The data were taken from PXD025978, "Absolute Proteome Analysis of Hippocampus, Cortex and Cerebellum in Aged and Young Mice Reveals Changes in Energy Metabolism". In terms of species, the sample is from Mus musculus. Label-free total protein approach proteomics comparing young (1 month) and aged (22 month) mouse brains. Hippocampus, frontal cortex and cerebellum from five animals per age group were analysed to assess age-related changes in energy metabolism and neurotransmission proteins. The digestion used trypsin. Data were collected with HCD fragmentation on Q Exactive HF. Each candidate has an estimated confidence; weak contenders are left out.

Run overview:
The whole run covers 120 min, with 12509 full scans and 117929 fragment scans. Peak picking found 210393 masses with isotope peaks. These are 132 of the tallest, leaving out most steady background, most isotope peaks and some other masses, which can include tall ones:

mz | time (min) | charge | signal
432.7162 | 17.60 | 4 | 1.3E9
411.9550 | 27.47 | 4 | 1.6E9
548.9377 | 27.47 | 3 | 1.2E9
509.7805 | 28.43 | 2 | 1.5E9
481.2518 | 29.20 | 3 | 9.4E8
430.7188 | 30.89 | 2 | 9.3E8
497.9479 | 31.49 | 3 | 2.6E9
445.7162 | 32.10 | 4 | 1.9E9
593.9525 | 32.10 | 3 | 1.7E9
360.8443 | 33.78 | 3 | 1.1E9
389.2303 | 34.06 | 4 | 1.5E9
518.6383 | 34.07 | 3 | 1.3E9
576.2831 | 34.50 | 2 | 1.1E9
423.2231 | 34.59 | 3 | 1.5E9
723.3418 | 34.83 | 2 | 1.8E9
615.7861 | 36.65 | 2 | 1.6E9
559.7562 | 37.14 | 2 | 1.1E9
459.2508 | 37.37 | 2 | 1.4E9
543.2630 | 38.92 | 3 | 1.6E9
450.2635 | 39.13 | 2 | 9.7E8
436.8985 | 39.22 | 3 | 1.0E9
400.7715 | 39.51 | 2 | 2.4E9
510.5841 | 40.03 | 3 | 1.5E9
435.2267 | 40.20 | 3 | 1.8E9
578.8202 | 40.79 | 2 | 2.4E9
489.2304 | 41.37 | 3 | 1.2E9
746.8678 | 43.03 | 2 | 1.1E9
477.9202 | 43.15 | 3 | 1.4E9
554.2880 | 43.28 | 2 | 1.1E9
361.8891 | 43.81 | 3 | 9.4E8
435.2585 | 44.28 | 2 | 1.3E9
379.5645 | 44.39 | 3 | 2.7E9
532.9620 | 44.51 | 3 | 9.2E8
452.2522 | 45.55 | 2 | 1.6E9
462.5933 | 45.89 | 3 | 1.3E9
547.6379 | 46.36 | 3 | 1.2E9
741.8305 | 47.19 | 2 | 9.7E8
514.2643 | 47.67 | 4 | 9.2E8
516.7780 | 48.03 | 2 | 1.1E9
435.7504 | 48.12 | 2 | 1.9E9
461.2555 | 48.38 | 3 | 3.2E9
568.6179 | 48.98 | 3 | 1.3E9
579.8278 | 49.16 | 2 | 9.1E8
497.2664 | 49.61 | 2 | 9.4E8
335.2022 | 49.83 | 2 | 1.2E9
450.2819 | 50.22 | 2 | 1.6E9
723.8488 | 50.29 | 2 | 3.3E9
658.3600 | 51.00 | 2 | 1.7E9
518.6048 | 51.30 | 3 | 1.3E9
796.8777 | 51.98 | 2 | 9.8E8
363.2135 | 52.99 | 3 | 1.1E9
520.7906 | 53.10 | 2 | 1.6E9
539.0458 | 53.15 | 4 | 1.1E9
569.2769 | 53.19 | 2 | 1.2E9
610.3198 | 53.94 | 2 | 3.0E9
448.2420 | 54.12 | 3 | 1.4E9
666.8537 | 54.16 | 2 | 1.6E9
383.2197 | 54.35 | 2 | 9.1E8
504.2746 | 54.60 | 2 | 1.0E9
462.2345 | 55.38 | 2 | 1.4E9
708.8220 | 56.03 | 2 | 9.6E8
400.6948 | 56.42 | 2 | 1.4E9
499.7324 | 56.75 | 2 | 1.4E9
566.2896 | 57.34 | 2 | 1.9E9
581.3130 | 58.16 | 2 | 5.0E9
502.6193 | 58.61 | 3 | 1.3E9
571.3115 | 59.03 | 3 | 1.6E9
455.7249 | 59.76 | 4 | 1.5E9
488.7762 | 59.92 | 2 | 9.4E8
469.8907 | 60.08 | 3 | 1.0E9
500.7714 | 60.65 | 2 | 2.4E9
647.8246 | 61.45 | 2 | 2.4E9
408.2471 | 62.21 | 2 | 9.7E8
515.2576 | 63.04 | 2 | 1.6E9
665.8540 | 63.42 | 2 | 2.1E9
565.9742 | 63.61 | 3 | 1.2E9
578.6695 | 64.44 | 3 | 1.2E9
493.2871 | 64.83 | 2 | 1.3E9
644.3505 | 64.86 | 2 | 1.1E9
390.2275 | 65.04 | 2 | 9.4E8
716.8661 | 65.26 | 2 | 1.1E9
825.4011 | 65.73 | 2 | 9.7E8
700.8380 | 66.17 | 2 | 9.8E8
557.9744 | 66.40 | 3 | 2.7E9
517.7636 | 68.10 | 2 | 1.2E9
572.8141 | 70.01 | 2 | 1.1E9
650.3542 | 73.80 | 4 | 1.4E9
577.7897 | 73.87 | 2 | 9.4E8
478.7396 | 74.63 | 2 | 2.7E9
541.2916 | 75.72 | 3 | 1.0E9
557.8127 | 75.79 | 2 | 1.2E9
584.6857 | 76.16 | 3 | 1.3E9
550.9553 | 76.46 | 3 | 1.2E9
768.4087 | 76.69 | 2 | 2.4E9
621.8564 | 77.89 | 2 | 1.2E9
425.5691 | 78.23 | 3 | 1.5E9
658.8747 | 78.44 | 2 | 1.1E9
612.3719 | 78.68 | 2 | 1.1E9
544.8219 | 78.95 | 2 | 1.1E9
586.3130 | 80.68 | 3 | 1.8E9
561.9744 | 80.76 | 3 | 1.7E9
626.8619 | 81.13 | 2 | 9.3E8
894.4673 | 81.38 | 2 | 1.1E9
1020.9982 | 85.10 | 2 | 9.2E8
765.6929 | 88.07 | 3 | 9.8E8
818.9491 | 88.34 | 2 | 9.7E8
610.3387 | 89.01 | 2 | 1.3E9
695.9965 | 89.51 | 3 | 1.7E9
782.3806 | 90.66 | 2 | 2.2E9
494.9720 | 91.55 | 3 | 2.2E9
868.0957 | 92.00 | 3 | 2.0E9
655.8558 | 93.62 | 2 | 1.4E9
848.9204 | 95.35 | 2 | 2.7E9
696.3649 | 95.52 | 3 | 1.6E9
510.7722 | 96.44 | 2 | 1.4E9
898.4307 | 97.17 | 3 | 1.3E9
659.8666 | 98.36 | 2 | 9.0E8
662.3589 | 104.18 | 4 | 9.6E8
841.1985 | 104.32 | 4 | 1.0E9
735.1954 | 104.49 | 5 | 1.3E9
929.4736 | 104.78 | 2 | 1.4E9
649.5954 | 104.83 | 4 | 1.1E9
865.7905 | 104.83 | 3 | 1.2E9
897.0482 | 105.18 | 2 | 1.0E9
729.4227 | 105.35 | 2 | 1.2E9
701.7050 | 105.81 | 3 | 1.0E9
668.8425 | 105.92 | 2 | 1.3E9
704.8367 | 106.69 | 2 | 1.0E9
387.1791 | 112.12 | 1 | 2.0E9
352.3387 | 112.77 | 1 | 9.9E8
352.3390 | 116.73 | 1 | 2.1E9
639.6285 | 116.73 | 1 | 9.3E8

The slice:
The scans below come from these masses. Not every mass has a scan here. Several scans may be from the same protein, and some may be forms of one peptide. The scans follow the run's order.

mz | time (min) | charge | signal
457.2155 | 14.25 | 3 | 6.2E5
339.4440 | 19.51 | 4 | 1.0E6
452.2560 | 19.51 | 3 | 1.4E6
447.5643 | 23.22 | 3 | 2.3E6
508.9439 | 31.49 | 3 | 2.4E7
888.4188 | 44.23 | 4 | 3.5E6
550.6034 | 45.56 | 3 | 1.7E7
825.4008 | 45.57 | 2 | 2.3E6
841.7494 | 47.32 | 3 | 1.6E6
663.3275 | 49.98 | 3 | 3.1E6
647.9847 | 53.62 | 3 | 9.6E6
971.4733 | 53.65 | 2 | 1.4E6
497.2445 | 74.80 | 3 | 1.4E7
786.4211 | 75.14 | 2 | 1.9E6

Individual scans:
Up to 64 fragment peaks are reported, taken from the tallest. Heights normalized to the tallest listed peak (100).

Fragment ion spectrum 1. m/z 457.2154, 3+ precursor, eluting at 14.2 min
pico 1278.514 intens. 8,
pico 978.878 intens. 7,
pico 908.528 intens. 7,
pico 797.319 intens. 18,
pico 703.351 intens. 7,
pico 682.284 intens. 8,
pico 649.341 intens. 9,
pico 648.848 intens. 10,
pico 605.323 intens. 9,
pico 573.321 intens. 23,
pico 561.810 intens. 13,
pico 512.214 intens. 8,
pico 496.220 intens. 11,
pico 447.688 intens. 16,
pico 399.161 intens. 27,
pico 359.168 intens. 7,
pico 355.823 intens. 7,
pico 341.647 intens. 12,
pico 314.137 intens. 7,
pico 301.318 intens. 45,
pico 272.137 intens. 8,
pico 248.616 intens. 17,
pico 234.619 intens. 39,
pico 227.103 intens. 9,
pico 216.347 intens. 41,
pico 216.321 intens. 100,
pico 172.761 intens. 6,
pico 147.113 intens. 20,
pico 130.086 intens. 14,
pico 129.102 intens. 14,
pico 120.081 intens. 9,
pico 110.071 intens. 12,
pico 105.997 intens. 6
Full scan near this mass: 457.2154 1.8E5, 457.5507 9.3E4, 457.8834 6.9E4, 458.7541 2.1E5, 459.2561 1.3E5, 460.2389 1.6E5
Peptide: RDSHADDPESIK (confidence 99%)
Source protein: Eukaryotic translation initiation factor 4 gamma 3 (Eif4g3, Q80XI3)
Matched peaks: 399.161 is b7²⁺, 573.321 is y5, 147.113 is y1, 797.319 is b7, 248.616 is b4²⁺, 447.688 is b8²⁺, 129.102 is y1-H2O, 130.086 is y1-NH3, 110.071 is immonium H, 341.647 is b6²⁺, 496.220 is b4, 512.214 is b9²⁺, 682.284 is b6, 272.137 is b2, 359.168 is b3, 314.137 is int(PES)

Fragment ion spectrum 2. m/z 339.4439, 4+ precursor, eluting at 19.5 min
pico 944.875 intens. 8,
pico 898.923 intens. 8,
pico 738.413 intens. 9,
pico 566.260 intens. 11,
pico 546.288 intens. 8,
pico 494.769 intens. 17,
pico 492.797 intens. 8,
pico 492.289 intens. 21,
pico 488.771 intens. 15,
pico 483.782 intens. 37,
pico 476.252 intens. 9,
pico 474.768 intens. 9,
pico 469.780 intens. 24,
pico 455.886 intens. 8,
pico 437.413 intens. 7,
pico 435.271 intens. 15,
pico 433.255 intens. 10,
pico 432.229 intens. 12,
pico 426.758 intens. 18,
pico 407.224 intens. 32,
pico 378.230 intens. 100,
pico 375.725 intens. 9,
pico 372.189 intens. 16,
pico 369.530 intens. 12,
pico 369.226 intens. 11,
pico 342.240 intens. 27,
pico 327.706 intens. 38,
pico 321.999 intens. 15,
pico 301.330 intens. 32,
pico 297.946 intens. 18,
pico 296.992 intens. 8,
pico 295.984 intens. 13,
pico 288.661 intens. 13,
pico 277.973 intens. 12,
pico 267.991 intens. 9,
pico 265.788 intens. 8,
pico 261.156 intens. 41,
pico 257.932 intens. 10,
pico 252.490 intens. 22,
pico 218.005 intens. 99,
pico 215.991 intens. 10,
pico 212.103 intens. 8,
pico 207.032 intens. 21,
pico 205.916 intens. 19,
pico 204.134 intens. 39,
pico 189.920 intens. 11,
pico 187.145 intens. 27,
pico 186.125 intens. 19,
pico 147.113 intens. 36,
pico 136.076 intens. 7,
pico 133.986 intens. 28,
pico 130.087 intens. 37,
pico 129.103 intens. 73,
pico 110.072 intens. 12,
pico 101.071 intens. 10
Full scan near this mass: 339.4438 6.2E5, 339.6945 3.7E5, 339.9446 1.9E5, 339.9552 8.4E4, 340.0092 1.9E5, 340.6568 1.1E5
Peptide: TIRIRDPNQGGK (confidence 99%)
Source protein: Eukaryotic translation initiation factor 4 gamma 3 (Eif4g3, Q80XI3) (or a close relative)
Matched peaks: 378.230 is b6²⁺, 129.103 is y1-H2O, 261.156 is y3, 204.134 is y2, 130.087 is y1-NH3, 483.782 is b8²⁺, 147.113 is y1, 187.145 is a2, 252.490 is b6³⁺, 186.125 is b3²⁺, 426.758 is b7²⁺, 372.189 is y4-NH3, 369.226 is b6-H2O²⁺, 101.071 is immonium Q, 474.768 is b8-H2O²⁺

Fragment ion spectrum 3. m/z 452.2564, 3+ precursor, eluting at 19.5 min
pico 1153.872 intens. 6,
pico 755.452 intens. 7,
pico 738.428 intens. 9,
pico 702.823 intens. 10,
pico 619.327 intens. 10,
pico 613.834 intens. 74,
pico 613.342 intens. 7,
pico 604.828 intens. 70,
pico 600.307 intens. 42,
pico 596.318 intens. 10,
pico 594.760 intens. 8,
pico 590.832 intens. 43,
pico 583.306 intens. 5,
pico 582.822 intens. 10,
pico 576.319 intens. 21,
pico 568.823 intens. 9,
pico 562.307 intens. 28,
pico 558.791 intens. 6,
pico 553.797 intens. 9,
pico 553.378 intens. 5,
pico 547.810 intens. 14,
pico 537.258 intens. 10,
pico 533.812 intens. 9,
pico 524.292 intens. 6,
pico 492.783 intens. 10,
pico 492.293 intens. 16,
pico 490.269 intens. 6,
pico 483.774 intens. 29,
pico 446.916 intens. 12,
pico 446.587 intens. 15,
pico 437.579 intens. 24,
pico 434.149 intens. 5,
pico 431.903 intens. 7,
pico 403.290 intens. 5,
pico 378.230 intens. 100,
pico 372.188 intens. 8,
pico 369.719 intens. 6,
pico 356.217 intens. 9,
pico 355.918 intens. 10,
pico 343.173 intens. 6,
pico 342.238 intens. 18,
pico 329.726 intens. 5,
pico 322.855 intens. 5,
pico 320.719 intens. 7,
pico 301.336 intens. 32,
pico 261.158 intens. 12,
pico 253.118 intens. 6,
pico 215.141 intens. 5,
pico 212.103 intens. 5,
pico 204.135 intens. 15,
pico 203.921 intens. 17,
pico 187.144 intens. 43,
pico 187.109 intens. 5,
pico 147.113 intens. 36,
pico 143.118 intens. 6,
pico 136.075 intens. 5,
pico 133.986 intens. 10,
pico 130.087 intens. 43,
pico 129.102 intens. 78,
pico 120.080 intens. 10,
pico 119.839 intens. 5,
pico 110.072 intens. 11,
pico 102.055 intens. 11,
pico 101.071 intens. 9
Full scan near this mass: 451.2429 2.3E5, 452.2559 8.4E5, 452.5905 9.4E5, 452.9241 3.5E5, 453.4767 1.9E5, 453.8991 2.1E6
Same neutral mass as scan 2, at another charge and at about the same time. Shared peaks include that scan's b6²⁺, b8²⁺, y1, y2 and y3.
Peptide: TIRIRDPNQGGK (confidence 99%)
Source protein: Eukaryotic translation initiation factor 4 gamma 3 (Eif4g3, Q80XI3) (or a close relative)
Matched peaks: 378.230 is b6²⁺, 129.102 is y1-H2O, 604.828 is b11²⁺, 130.087 is y1-NH3, 187.144 is a2, 600.307 is y6, 147.113 is y1, 483.774 is b8²⁺, 562.307 is y10-NH3²⁺, 576.319 is b10²⁺, 446.587 is precursor-NH3³⁺, 204.135 is y2, 547.810 is b9²⁺, 261.158 is y3, 596.318 is b11-NH3²⁺, 101.071 is immonium Q, 738.428 is b6-NH3, 372.188 is y4-NH3, 320.719 is b5²⁺, 755.452 is b6, 369.719 is b6-NH3²⁺, 187.109 is y2-NH3, 215.141 is b2, 212.103 is int(PN)

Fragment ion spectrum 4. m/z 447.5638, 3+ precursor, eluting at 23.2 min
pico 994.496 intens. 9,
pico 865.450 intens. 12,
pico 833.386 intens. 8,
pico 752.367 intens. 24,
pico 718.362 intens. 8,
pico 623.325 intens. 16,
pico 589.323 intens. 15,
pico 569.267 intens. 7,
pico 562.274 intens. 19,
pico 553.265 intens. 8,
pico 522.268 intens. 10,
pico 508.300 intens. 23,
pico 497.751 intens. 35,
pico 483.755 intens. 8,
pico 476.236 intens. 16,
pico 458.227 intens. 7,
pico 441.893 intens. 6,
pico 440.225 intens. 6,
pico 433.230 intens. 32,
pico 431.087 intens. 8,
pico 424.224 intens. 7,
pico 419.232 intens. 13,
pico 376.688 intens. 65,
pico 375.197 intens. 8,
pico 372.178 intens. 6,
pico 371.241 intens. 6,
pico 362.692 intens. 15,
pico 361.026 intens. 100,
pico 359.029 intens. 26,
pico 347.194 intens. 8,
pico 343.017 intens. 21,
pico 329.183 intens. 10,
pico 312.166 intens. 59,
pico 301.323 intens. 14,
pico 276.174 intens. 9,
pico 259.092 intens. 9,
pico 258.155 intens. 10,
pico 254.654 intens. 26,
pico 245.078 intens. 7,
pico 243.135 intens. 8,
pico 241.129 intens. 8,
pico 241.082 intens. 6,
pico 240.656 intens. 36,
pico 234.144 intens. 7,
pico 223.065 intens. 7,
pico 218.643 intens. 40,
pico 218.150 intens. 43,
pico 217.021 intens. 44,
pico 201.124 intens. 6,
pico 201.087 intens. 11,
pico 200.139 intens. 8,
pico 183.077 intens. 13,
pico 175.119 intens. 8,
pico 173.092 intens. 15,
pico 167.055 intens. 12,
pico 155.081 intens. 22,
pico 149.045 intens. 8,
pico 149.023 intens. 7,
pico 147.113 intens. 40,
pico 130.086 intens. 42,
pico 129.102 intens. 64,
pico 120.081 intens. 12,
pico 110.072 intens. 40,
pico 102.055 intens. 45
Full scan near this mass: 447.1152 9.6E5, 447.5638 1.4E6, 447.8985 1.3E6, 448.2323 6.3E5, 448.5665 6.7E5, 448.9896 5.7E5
Peptide: TRLHDELEEAK (confidence 99%)
Source protein: Eukaryotic translation initiation factor 4 gamma 3 (Eif4g3, Q80XI3)
Matched peaks: 376.688 is b6²⁺, 129.102 is y1-H2O, 312.166 is b5²⁺, 102.055 is immonium E, 218.150 is y2, 130.086 is y1-NH3, 147.113 is y1, 110.072 is immonium H, 497.751 is b8²⁺, 433.230 is b7²⁺, 254.654 is b4²⁺, 752.367 is b6, 508.300 is b4, 562.274 is b9²⁺, 623.325 is b5, 476.236 is y4, 589.323 is y5, 173.092 is int(EA-CO), 183.077 is int(EA-H2O), 865.450 is b7, 201.087 is int(EA), 258.155 is b2, 329.183 is y3-H2O, 259.092 is int(EE), 994.496 is b8, 718.362 is y6, 833.386 is y7, 243.135 is int(EL), 241.129 is b2-NH3, 347.194 is y3, 553.265 is b9-H2O²⁺, 200.139 is y2-H2O, 458.227 is y4-H2O, 245.078 is int(DE), 424.224 is b7-H2O²⁺, 241.082 is int(EE-H2O), 372.178 is int(ELE), 441.893 is precursor-NH3³⁺, 201.124 is y2-NH3, 371.241 is b3

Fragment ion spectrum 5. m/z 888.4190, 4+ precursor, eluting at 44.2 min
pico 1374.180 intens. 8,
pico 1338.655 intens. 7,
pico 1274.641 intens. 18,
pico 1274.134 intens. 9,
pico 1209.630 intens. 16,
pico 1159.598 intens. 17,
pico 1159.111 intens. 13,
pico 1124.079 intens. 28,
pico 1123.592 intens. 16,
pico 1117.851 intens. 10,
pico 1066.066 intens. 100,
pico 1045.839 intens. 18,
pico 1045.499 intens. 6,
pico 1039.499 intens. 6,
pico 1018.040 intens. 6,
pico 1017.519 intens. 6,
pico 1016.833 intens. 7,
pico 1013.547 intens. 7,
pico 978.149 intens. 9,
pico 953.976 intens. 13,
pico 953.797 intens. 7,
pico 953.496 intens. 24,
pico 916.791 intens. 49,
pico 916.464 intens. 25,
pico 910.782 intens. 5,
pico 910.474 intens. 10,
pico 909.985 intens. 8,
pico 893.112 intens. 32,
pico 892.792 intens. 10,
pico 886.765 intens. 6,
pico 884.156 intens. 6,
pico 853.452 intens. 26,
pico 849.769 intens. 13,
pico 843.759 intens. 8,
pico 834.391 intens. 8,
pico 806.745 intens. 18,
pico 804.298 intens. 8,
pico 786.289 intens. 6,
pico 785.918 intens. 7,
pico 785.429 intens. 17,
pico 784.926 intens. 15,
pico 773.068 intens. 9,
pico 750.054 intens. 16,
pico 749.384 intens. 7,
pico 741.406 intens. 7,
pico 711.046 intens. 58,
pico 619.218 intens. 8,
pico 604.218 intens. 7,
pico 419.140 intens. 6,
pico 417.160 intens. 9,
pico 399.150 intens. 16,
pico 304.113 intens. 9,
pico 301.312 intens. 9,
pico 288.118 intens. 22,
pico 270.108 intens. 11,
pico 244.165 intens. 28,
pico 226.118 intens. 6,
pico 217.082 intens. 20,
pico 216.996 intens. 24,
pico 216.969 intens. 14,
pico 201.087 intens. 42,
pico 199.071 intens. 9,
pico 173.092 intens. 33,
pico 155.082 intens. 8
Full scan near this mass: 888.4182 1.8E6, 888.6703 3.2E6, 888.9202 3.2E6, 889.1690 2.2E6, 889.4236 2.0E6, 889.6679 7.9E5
Peptide: AESESDGQAEETADPQSLHSGRSPAPVQTATTAPK (confidence 99%)
Source protein: Eukaryotic translation initiation factor 4 gamma 3 (Eif4g3, Q80XI3)
Matched peaks: 1066.066 is y21²⁺, 711.046 is y21³⁺, 916.791 is y27³⁺ isotope, 201.087 is b2, 173.092 is a2, 244.165 is y2, 853.452 is y17²⁺, 916.464 is y27³⁺, 953.496 is y19²⁺, 288.118 is b3, 217.082 is int(ES), 1045.839 is y31³⁺ isotope, 806.745 is y24³⁺, 1274.641 is y25²⁺ isotope, 785.429 is y16²⁺ isotope, 1123.592 is y22²⁺, 399.150 is b4-H2O, 1209.630 is y24²⁺, 784.926 is y16²⁺, 849.769 is y25³⁺, 1159.111 is y23²⁺, 270.108 is b3-H2O, 892.792 is y26³⁺, 417.160 is b4, 199.071 is int(ES-H2O), 304.113 is int(SES), 773.068 is y23³⁺, 978.149 is y29³⁺, 1274.134 is y25²⁺, 1374.180 is y27²⁺, 909.985 is y18²⁺, 619.218 is b6, 804.298 is b8, 1013.547 is y10, 741.406 is y15²⁺, 749.384 is y22³⁺, 1338.655 is y26²⁺, 786.289 is b8-H2O, 419.140 is int(SESD), 1045.499 is y31³⁺, 884.156 is precursor-NH3⁴⁺, 226.118 is int(PQ)

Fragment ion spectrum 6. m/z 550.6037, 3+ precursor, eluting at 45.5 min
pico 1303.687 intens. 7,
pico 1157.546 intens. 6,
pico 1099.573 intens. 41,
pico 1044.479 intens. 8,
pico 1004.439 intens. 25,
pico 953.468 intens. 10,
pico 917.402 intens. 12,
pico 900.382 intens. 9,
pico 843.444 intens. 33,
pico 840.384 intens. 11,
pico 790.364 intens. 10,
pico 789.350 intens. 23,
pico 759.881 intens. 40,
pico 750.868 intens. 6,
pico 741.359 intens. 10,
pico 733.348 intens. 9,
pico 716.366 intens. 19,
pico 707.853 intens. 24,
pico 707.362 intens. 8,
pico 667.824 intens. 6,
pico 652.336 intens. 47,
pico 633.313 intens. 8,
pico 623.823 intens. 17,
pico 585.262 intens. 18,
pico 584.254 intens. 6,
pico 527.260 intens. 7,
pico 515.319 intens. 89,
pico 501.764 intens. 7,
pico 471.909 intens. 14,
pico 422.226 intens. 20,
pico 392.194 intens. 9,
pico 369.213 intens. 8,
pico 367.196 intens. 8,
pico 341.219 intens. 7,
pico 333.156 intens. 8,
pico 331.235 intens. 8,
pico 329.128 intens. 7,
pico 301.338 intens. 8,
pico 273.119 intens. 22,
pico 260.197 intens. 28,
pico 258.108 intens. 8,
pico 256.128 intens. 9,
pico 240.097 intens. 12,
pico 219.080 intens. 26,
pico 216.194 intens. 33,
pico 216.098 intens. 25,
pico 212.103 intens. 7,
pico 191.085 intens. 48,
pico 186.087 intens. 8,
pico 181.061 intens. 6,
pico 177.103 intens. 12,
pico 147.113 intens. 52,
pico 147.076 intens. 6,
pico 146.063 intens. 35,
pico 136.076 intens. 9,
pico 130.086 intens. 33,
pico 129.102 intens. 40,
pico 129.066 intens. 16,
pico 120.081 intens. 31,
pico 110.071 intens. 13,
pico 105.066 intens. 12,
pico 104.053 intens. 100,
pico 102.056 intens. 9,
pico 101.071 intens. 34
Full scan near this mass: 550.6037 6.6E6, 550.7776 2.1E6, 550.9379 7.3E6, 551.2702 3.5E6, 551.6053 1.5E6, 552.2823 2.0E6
Peptide: MSQGFPSERDPSALK (confidence 99%)
Source protein: Eukaryotic translation initiation factor 4 gamma 3 (Eif4g3, Q80XI3)
Matched peaks: 104.053 is immonium M, 515.319 is y5, 147.113 is y1, 191.085 is a2, 652.336 is y12²⁺, 1099.573 is y10, 129.102 is y1-H2O, 759.881 is y14²⁺, 101.071 is immonium Q, 130.086 is y1-NH3, 120.081 is immonium F, 260.197 is y2, 219.080 is b2, 216.098 is int(SQ), 707.853 is y13-NH3²⁺, 273.119 is int(SQG), 716.366 is y13²⁺, 585.262 is int(PSERD), 623.823 is y11²⁺, 256.128 is int(PSA), 102.056 is immonium E, 186.087 is int(QG), 707.362 is y13-H2O²⁺, 333.156 is int(QGF), 369.213 is int(PSAL), 331.235 is y3, 329.128 is b3-H2O, 501.764 is y9²⁺

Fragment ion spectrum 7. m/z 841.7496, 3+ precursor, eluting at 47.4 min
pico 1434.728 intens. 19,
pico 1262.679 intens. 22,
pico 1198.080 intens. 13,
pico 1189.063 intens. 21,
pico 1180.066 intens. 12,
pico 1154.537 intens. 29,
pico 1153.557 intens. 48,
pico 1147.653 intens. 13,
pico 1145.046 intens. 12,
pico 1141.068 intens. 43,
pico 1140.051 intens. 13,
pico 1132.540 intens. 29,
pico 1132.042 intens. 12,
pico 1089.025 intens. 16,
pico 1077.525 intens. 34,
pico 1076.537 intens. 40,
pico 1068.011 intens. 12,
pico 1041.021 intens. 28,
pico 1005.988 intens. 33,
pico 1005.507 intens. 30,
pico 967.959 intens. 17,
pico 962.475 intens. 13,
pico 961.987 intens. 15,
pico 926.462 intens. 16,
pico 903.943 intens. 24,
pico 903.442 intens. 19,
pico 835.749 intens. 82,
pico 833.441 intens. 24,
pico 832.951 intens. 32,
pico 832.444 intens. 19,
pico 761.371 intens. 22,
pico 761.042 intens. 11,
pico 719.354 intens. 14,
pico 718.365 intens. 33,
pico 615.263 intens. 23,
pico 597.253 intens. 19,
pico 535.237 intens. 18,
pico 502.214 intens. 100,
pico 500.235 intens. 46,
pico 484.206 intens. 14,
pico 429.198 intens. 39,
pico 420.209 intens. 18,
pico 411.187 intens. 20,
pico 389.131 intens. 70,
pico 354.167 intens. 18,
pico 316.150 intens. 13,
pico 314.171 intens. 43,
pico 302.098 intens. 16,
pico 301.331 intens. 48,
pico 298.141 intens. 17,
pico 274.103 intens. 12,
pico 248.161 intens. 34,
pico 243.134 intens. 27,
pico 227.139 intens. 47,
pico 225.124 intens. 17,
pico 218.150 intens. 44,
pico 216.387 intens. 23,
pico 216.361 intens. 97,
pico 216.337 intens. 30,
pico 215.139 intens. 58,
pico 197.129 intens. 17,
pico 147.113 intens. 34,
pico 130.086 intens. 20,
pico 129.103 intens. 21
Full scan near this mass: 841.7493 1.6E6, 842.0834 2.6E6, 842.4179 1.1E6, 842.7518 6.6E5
Compared with scan 4, this peptide measures about 1182.56 Da heavier. Shared peaks include that scan's y1, y2 and y6. Moved by the same mass, divided by the ion's charge: scan 4's b5²⁺ to 903.442 (b16²⁺ here), b6²⁺ to 967.959 (b17²⁺ here), b8²⁺ to 1089.025 (b19²⁺ here), b9²⁺ to 1153.557 (b20²⁺ here).
Peptide: ELEAASAPEERTRLHDELEEAK (confidence 99%)
Source protein: Eukaryotic translation initiation factor 4 gamma 3 (Eif4g3, Q80XI3)
Matched peaks: 835.749 is precursor-H2O³⁺, 215.139 is a2, 1153.557 is b20²⁺, 218.150 is y2, 1141.068 is y20²⁺, 314.171 is int(LEA), 1076.537 is y19²⁺, 147.113 is y1, 718.365 is y6, 1005.507 is y17²⁺, 1132.540 is y20-NH3²⁺, 1041.021 is y18²⁺, 243.134 is b2, 903.943 is b16²⁺ isotope, 761.371 is y20³⁺ isotope, 129.103 is y1-H2O, 1189.063 is b21²⁺, 130.086 is y1-NH3, 903.442 is b16²⁺, 354.167 is b3-H2O, 298.141 is int(APE), 225.124 is b2-H2O, 967.959 is b17²⁺, 1089.025 is b19²⁺, 926.462 is y15²⁺, 961.987 is y16²⁺, 1145.046 is b20-NH3²⁺, 1068.011 is y19-NH3²⁺, 1132.042 is y20-H2O²⁺, 1180.066 is b21-H2O²⁺, 761.042 is y20³⁺

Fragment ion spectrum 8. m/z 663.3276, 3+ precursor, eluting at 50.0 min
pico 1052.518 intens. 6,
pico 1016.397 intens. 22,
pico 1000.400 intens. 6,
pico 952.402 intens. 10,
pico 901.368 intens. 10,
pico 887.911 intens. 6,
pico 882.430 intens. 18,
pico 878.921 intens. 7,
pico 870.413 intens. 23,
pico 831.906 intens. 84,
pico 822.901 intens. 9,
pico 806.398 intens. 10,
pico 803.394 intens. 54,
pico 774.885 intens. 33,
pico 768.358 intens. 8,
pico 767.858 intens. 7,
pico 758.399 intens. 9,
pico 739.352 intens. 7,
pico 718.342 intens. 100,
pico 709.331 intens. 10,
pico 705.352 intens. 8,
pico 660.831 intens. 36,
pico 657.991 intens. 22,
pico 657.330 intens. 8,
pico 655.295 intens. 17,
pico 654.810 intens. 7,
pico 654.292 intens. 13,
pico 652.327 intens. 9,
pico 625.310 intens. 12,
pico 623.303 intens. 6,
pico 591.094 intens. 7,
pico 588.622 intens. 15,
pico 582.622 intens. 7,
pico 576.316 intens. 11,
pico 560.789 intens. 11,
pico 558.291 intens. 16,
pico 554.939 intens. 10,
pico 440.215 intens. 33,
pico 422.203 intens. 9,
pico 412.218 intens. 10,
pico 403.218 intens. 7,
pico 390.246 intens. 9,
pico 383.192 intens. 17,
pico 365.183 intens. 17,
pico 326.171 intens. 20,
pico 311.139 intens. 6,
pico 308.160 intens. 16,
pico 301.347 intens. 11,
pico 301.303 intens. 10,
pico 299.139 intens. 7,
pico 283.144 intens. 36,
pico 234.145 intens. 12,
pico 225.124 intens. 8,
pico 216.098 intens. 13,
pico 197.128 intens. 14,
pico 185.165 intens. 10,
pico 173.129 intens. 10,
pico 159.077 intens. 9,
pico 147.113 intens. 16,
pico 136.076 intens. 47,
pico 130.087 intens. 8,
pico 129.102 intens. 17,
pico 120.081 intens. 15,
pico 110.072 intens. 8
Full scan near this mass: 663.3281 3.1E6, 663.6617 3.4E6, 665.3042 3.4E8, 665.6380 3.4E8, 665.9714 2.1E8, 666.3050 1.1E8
Peptide: [-17.0265]-QLTGGLDAERASTEADRSK (confidence 99%)
Source protein: Eukaryotic translation initiation factor 4 gamma 3 (Eif4g3, Q80XI3)
Matched peaks: 718.342 is y13²⁺, 831.906 is y16²⁺, 803.394 is y15²⁺, 660.831 is y12²⁺, 774.885 is y14²⁺, 440.215 is b5, 326.171 is b3, 882.430 is y17²⁺, 383.192 is b4, 365.183 is b4-H2O, 129.102 is y1-H2O, 147.113 is y1, 308.160 is b3-H2O, 588.622 is y17³⁺, 197.128 is a2, 216.098 is int(TGG), 234.145 is y2, 625.310 is y11²⁺, 560.789 is y10²⁺, 806.398 is y7, 554.939 is y16³⁺, 709.331 is y13-H2O²⁺, 412.218 is a5, 159.077 is int(TG), 422.203 is b5-H2O, 822.901 is y16-H2O²⁺, 390.246 is y3, 657.330 is precursor-H2O³⁺, 705.352 is y6, 130.087 is y1-NH3, 225.124 is b2

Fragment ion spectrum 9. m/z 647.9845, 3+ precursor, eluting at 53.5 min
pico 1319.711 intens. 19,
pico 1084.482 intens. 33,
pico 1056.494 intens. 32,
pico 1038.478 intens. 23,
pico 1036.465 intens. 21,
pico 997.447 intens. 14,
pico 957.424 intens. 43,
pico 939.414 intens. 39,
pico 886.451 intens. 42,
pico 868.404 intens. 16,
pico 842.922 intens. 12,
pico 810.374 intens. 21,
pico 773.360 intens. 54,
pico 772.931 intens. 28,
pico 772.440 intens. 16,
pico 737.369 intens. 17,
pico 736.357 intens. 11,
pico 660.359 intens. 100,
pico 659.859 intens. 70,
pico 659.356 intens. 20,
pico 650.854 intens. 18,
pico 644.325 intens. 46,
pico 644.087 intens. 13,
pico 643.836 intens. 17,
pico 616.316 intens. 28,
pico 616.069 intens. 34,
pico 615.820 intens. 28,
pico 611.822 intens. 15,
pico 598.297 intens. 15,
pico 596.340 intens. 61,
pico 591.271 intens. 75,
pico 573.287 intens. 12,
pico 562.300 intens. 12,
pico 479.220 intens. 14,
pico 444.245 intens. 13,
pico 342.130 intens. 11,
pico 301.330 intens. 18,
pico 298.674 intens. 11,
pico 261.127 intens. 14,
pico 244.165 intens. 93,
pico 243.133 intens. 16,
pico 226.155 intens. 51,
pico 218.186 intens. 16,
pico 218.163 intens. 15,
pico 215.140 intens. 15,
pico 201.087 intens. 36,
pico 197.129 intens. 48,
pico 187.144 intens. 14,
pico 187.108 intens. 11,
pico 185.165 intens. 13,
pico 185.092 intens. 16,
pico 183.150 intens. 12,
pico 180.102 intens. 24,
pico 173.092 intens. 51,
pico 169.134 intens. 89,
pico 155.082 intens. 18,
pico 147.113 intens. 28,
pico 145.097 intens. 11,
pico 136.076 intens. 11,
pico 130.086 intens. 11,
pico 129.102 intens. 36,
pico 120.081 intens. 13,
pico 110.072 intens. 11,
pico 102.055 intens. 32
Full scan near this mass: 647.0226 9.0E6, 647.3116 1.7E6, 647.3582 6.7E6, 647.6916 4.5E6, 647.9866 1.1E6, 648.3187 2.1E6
Peptide: EQTRTPDEVLEAEAEPK (confidence 99%)
Source protein: Eukaryotic translation initiation factor 4 gamma 3 (Eif4g3, Q80XI3)
Matched peaks: 244.165 is y2, 773.360 is y7, 226.155 is y2-H2O, 644.325 is y6, 957.424 is b8, 886.451 is y8, 939.414 is b8-H2O, 129.102 is y1-H2O, 1056.494 is b9, 102.055 is a1, 147.113 is y1, 1038.478 is b9-H2O, 810.374 is b7-H2O, 598.297 is b5-H2O, 479.220 is b8²⁺, 444.245 is y4, 573.287 is y5, 842.922 is y15²⁺, 130.086 is y1-NH3, 342.130 is b3-NH3, 187.108 is y3²⁺

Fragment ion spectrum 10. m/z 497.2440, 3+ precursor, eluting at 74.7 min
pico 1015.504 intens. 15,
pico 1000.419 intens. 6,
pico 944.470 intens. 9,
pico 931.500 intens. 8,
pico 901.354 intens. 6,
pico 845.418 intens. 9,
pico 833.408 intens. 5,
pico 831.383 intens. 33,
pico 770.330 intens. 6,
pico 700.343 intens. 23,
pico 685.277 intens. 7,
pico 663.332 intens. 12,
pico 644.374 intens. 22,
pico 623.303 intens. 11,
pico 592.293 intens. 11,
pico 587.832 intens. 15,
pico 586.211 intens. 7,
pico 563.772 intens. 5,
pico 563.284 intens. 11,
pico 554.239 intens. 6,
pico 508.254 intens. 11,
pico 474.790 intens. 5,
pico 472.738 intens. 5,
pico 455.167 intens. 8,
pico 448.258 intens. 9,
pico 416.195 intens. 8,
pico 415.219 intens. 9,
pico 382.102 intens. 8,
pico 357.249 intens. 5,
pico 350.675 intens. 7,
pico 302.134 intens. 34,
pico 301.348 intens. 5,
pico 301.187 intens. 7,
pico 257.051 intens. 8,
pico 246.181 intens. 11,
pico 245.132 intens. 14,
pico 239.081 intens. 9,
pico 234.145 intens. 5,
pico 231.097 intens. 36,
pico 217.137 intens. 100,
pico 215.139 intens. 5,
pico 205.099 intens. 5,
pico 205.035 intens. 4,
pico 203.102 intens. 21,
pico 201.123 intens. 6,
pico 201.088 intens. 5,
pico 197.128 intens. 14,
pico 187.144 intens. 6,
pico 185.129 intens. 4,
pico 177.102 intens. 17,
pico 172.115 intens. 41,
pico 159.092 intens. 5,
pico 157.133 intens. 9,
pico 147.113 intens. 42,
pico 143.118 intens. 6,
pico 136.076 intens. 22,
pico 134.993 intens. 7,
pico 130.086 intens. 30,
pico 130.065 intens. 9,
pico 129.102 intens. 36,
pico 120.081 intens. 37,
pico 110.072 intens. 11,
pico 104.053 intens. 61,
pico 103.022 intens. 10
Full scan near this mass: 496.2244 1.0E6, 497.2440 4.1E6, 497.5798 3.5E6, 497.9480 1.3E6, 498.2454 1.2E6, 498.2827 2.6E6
Peptide: MLTEAIMHDCVVK (confidence 99%)
Source protein: Eukaryotic translation initiation factor 4 gamma 3 (Eif4g3, Q80XI3) (or a close relative)
Matched peaks: 217.137 is a2, 104.053 is immonium M, 147.113 is y1, 129.102 is y1-H2O, 231.097 is int(TE), 302.134 is int(TEA), 831.383 is y7, 130.086 is y1-NH3, 700.343 is y6, 203.102 is int(TE-CO), 1015.504 is y9, 197.128 is int(LT-H2O), 245.132 is b2, 623.303 is y11²⁺, 563.284 is y5, 508.254 is y9²⁺, 246.181 is y2, 110.072 is immonium H, 448.258 is y4, 944.470 is y8, 157.133 is int(AI-CO), 415.219 is int(LTEA), 455.167 is int(HDCV), 416.195 is y7²⁺, 350.675 is y6²⁺, 187.144 is int(LT-CO), 215.139 is int(LT), 563.772 is y10-H2O²⁺, 472.738 is y8²⁺, 201.088 is int(EA), 185.129 is int(AI)

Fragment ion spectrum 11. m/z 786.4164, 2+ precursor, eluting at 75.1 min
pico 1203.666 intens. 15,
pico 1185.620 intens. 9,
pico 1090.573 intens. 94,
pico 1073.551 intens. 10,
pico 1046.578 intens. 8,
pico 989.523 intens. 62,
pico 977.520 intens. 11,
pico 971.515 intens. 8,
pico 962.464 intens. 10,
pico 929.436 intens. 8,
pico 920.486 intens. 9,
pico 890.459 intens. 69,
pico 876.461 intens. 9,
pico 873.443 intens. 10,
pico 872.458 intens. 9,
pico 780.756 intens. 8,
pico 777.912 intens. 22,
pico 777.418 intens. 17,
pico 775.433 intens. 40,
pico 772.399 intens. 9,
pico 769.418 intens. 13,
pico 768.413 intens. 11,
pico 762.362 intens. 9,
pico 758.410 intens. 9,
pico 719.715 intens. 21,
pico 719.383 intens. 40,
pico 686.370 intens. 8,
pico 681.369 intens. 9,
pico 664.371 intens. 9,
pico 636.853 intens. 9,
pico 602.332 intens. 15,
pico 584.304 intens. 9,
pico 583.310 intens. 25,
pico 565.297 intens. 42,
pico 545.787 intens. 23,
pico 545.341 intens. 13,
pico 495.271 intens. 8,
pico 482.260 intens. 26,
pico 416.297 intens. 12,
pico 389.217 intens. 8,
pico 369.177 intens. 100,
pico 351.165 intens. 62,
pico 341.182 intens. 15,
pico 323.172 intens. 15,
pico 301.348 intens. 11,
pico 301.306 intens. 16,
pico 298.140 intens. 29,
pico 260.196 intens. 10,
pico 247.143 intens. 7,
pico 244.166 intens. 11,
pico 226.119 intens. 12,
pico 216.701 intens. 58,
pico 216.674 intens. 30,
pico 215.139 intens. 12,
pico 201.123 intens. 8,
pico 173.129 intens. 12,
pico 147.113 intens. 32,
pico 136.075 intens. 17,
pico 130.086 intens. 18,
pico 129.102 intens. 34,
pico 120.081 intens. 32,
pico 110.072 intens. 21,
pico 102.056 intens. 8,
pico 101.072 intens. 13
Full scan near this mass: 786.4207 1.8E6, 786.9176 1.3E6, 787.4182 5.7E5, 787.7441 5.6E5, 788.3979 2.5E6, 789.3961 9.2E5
Peptide: [-17.0265]-QVSALTVDTEERLK (confidence 99%)
Source protein: Eukaryotic translation initiation factor 4 gamma 3 (Eif4g3, Q80XI3)
Matched peaks: 369.177 is b4, 1090.573 is y9, 890.459 is y7, 989.523 is y8, 351.165 is b4-H2O, 565.297 is b6-H2O, 775.433 is y6, 129.102 is y1-H2O, 147.113 is y1, 298.140 is b3, 482.260 is b5, 583.310 is b6, 545.787 is y9²⁺, 777.912 is precursor-NH3²⁺, 130.086 is y1-NH3, 777.418 is precursor-H2O²⁺, 1203.666 is y10, 602.332 is y10²⁺, 341.182 is a4, 101.072 is immonium Q, 545.341 is y4, 173.129 is int(TV-CO), 416.297 is y3, 215.139 is int(LT), 260.196 is y2, 873.443 is y7-NH3, 1073.551 is y9-NH3, 872.458 is y7-H2O, 681.369 is y12²⁺, 664.371 is b7-H2O, 758.410 is y6-NH3, 102.056 is immonium E, 495.271 is y8²⁺, 201.123 is int(TV), 971.515 is y8-H2O

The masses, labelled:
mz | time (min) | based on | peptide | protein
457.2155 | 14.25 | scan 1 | RDSHADDPESIK | Eif4g3
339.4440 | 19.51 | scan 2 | TIRIRDPNQGGK | Eif4g3 (or a close relative)
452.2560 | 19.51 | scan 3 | TIRIRDPNQGGK | Eif4g3 (or a close relative)
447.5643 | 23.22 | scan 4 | TRLHDELEEAK | Eif4g3
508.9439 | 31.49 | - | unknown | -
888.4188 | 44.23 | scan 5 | AESESDGQAEETADPQSLHSGRSPAPVQTATTAPK | Eif4g3
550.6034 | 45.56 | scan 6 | MSQGFPSERDPSALK | Eif4g3
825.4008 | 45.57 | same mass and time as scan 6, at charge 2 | MSQGFPSERDPSALK | Eif4g3
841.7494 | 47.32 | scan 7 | ELEAASAPEERTRLHDELEEAK | Eif4g3
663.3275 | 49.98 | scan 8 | [-17.0265]-QLTGGLDAERASTEADRSK | Eif4g3
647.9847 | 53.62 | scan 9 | EQTRTPDEVLEAEAEPK | Eif4g3
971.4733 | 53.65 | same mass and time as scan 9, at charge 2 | EQTRTPDEVLEAEAEPK | Eif4g3
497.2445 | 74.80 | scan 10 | MLTEAIMHDCVVK | Eif4g3 (or a close relative)
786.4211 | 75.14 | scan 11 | [-17.0265]-QVSALTVDTEERLK | Eif4g3

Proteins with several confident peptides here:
- Scans 1, 2, 3, 4, 5, 6, 7, 8, 9, 10 and 11: 10 peptides of Eukaryotic translation initiation factor 4 gamma 3 (Eif4g3, Q80XI3). These scans cover residues 141-152, 468-502, 509-525, 543-557, 734-745, 771-784, 856-877, 899-911 and 1173-1191 of its 1579 residues. 2 of the peptides could also come from a close relative.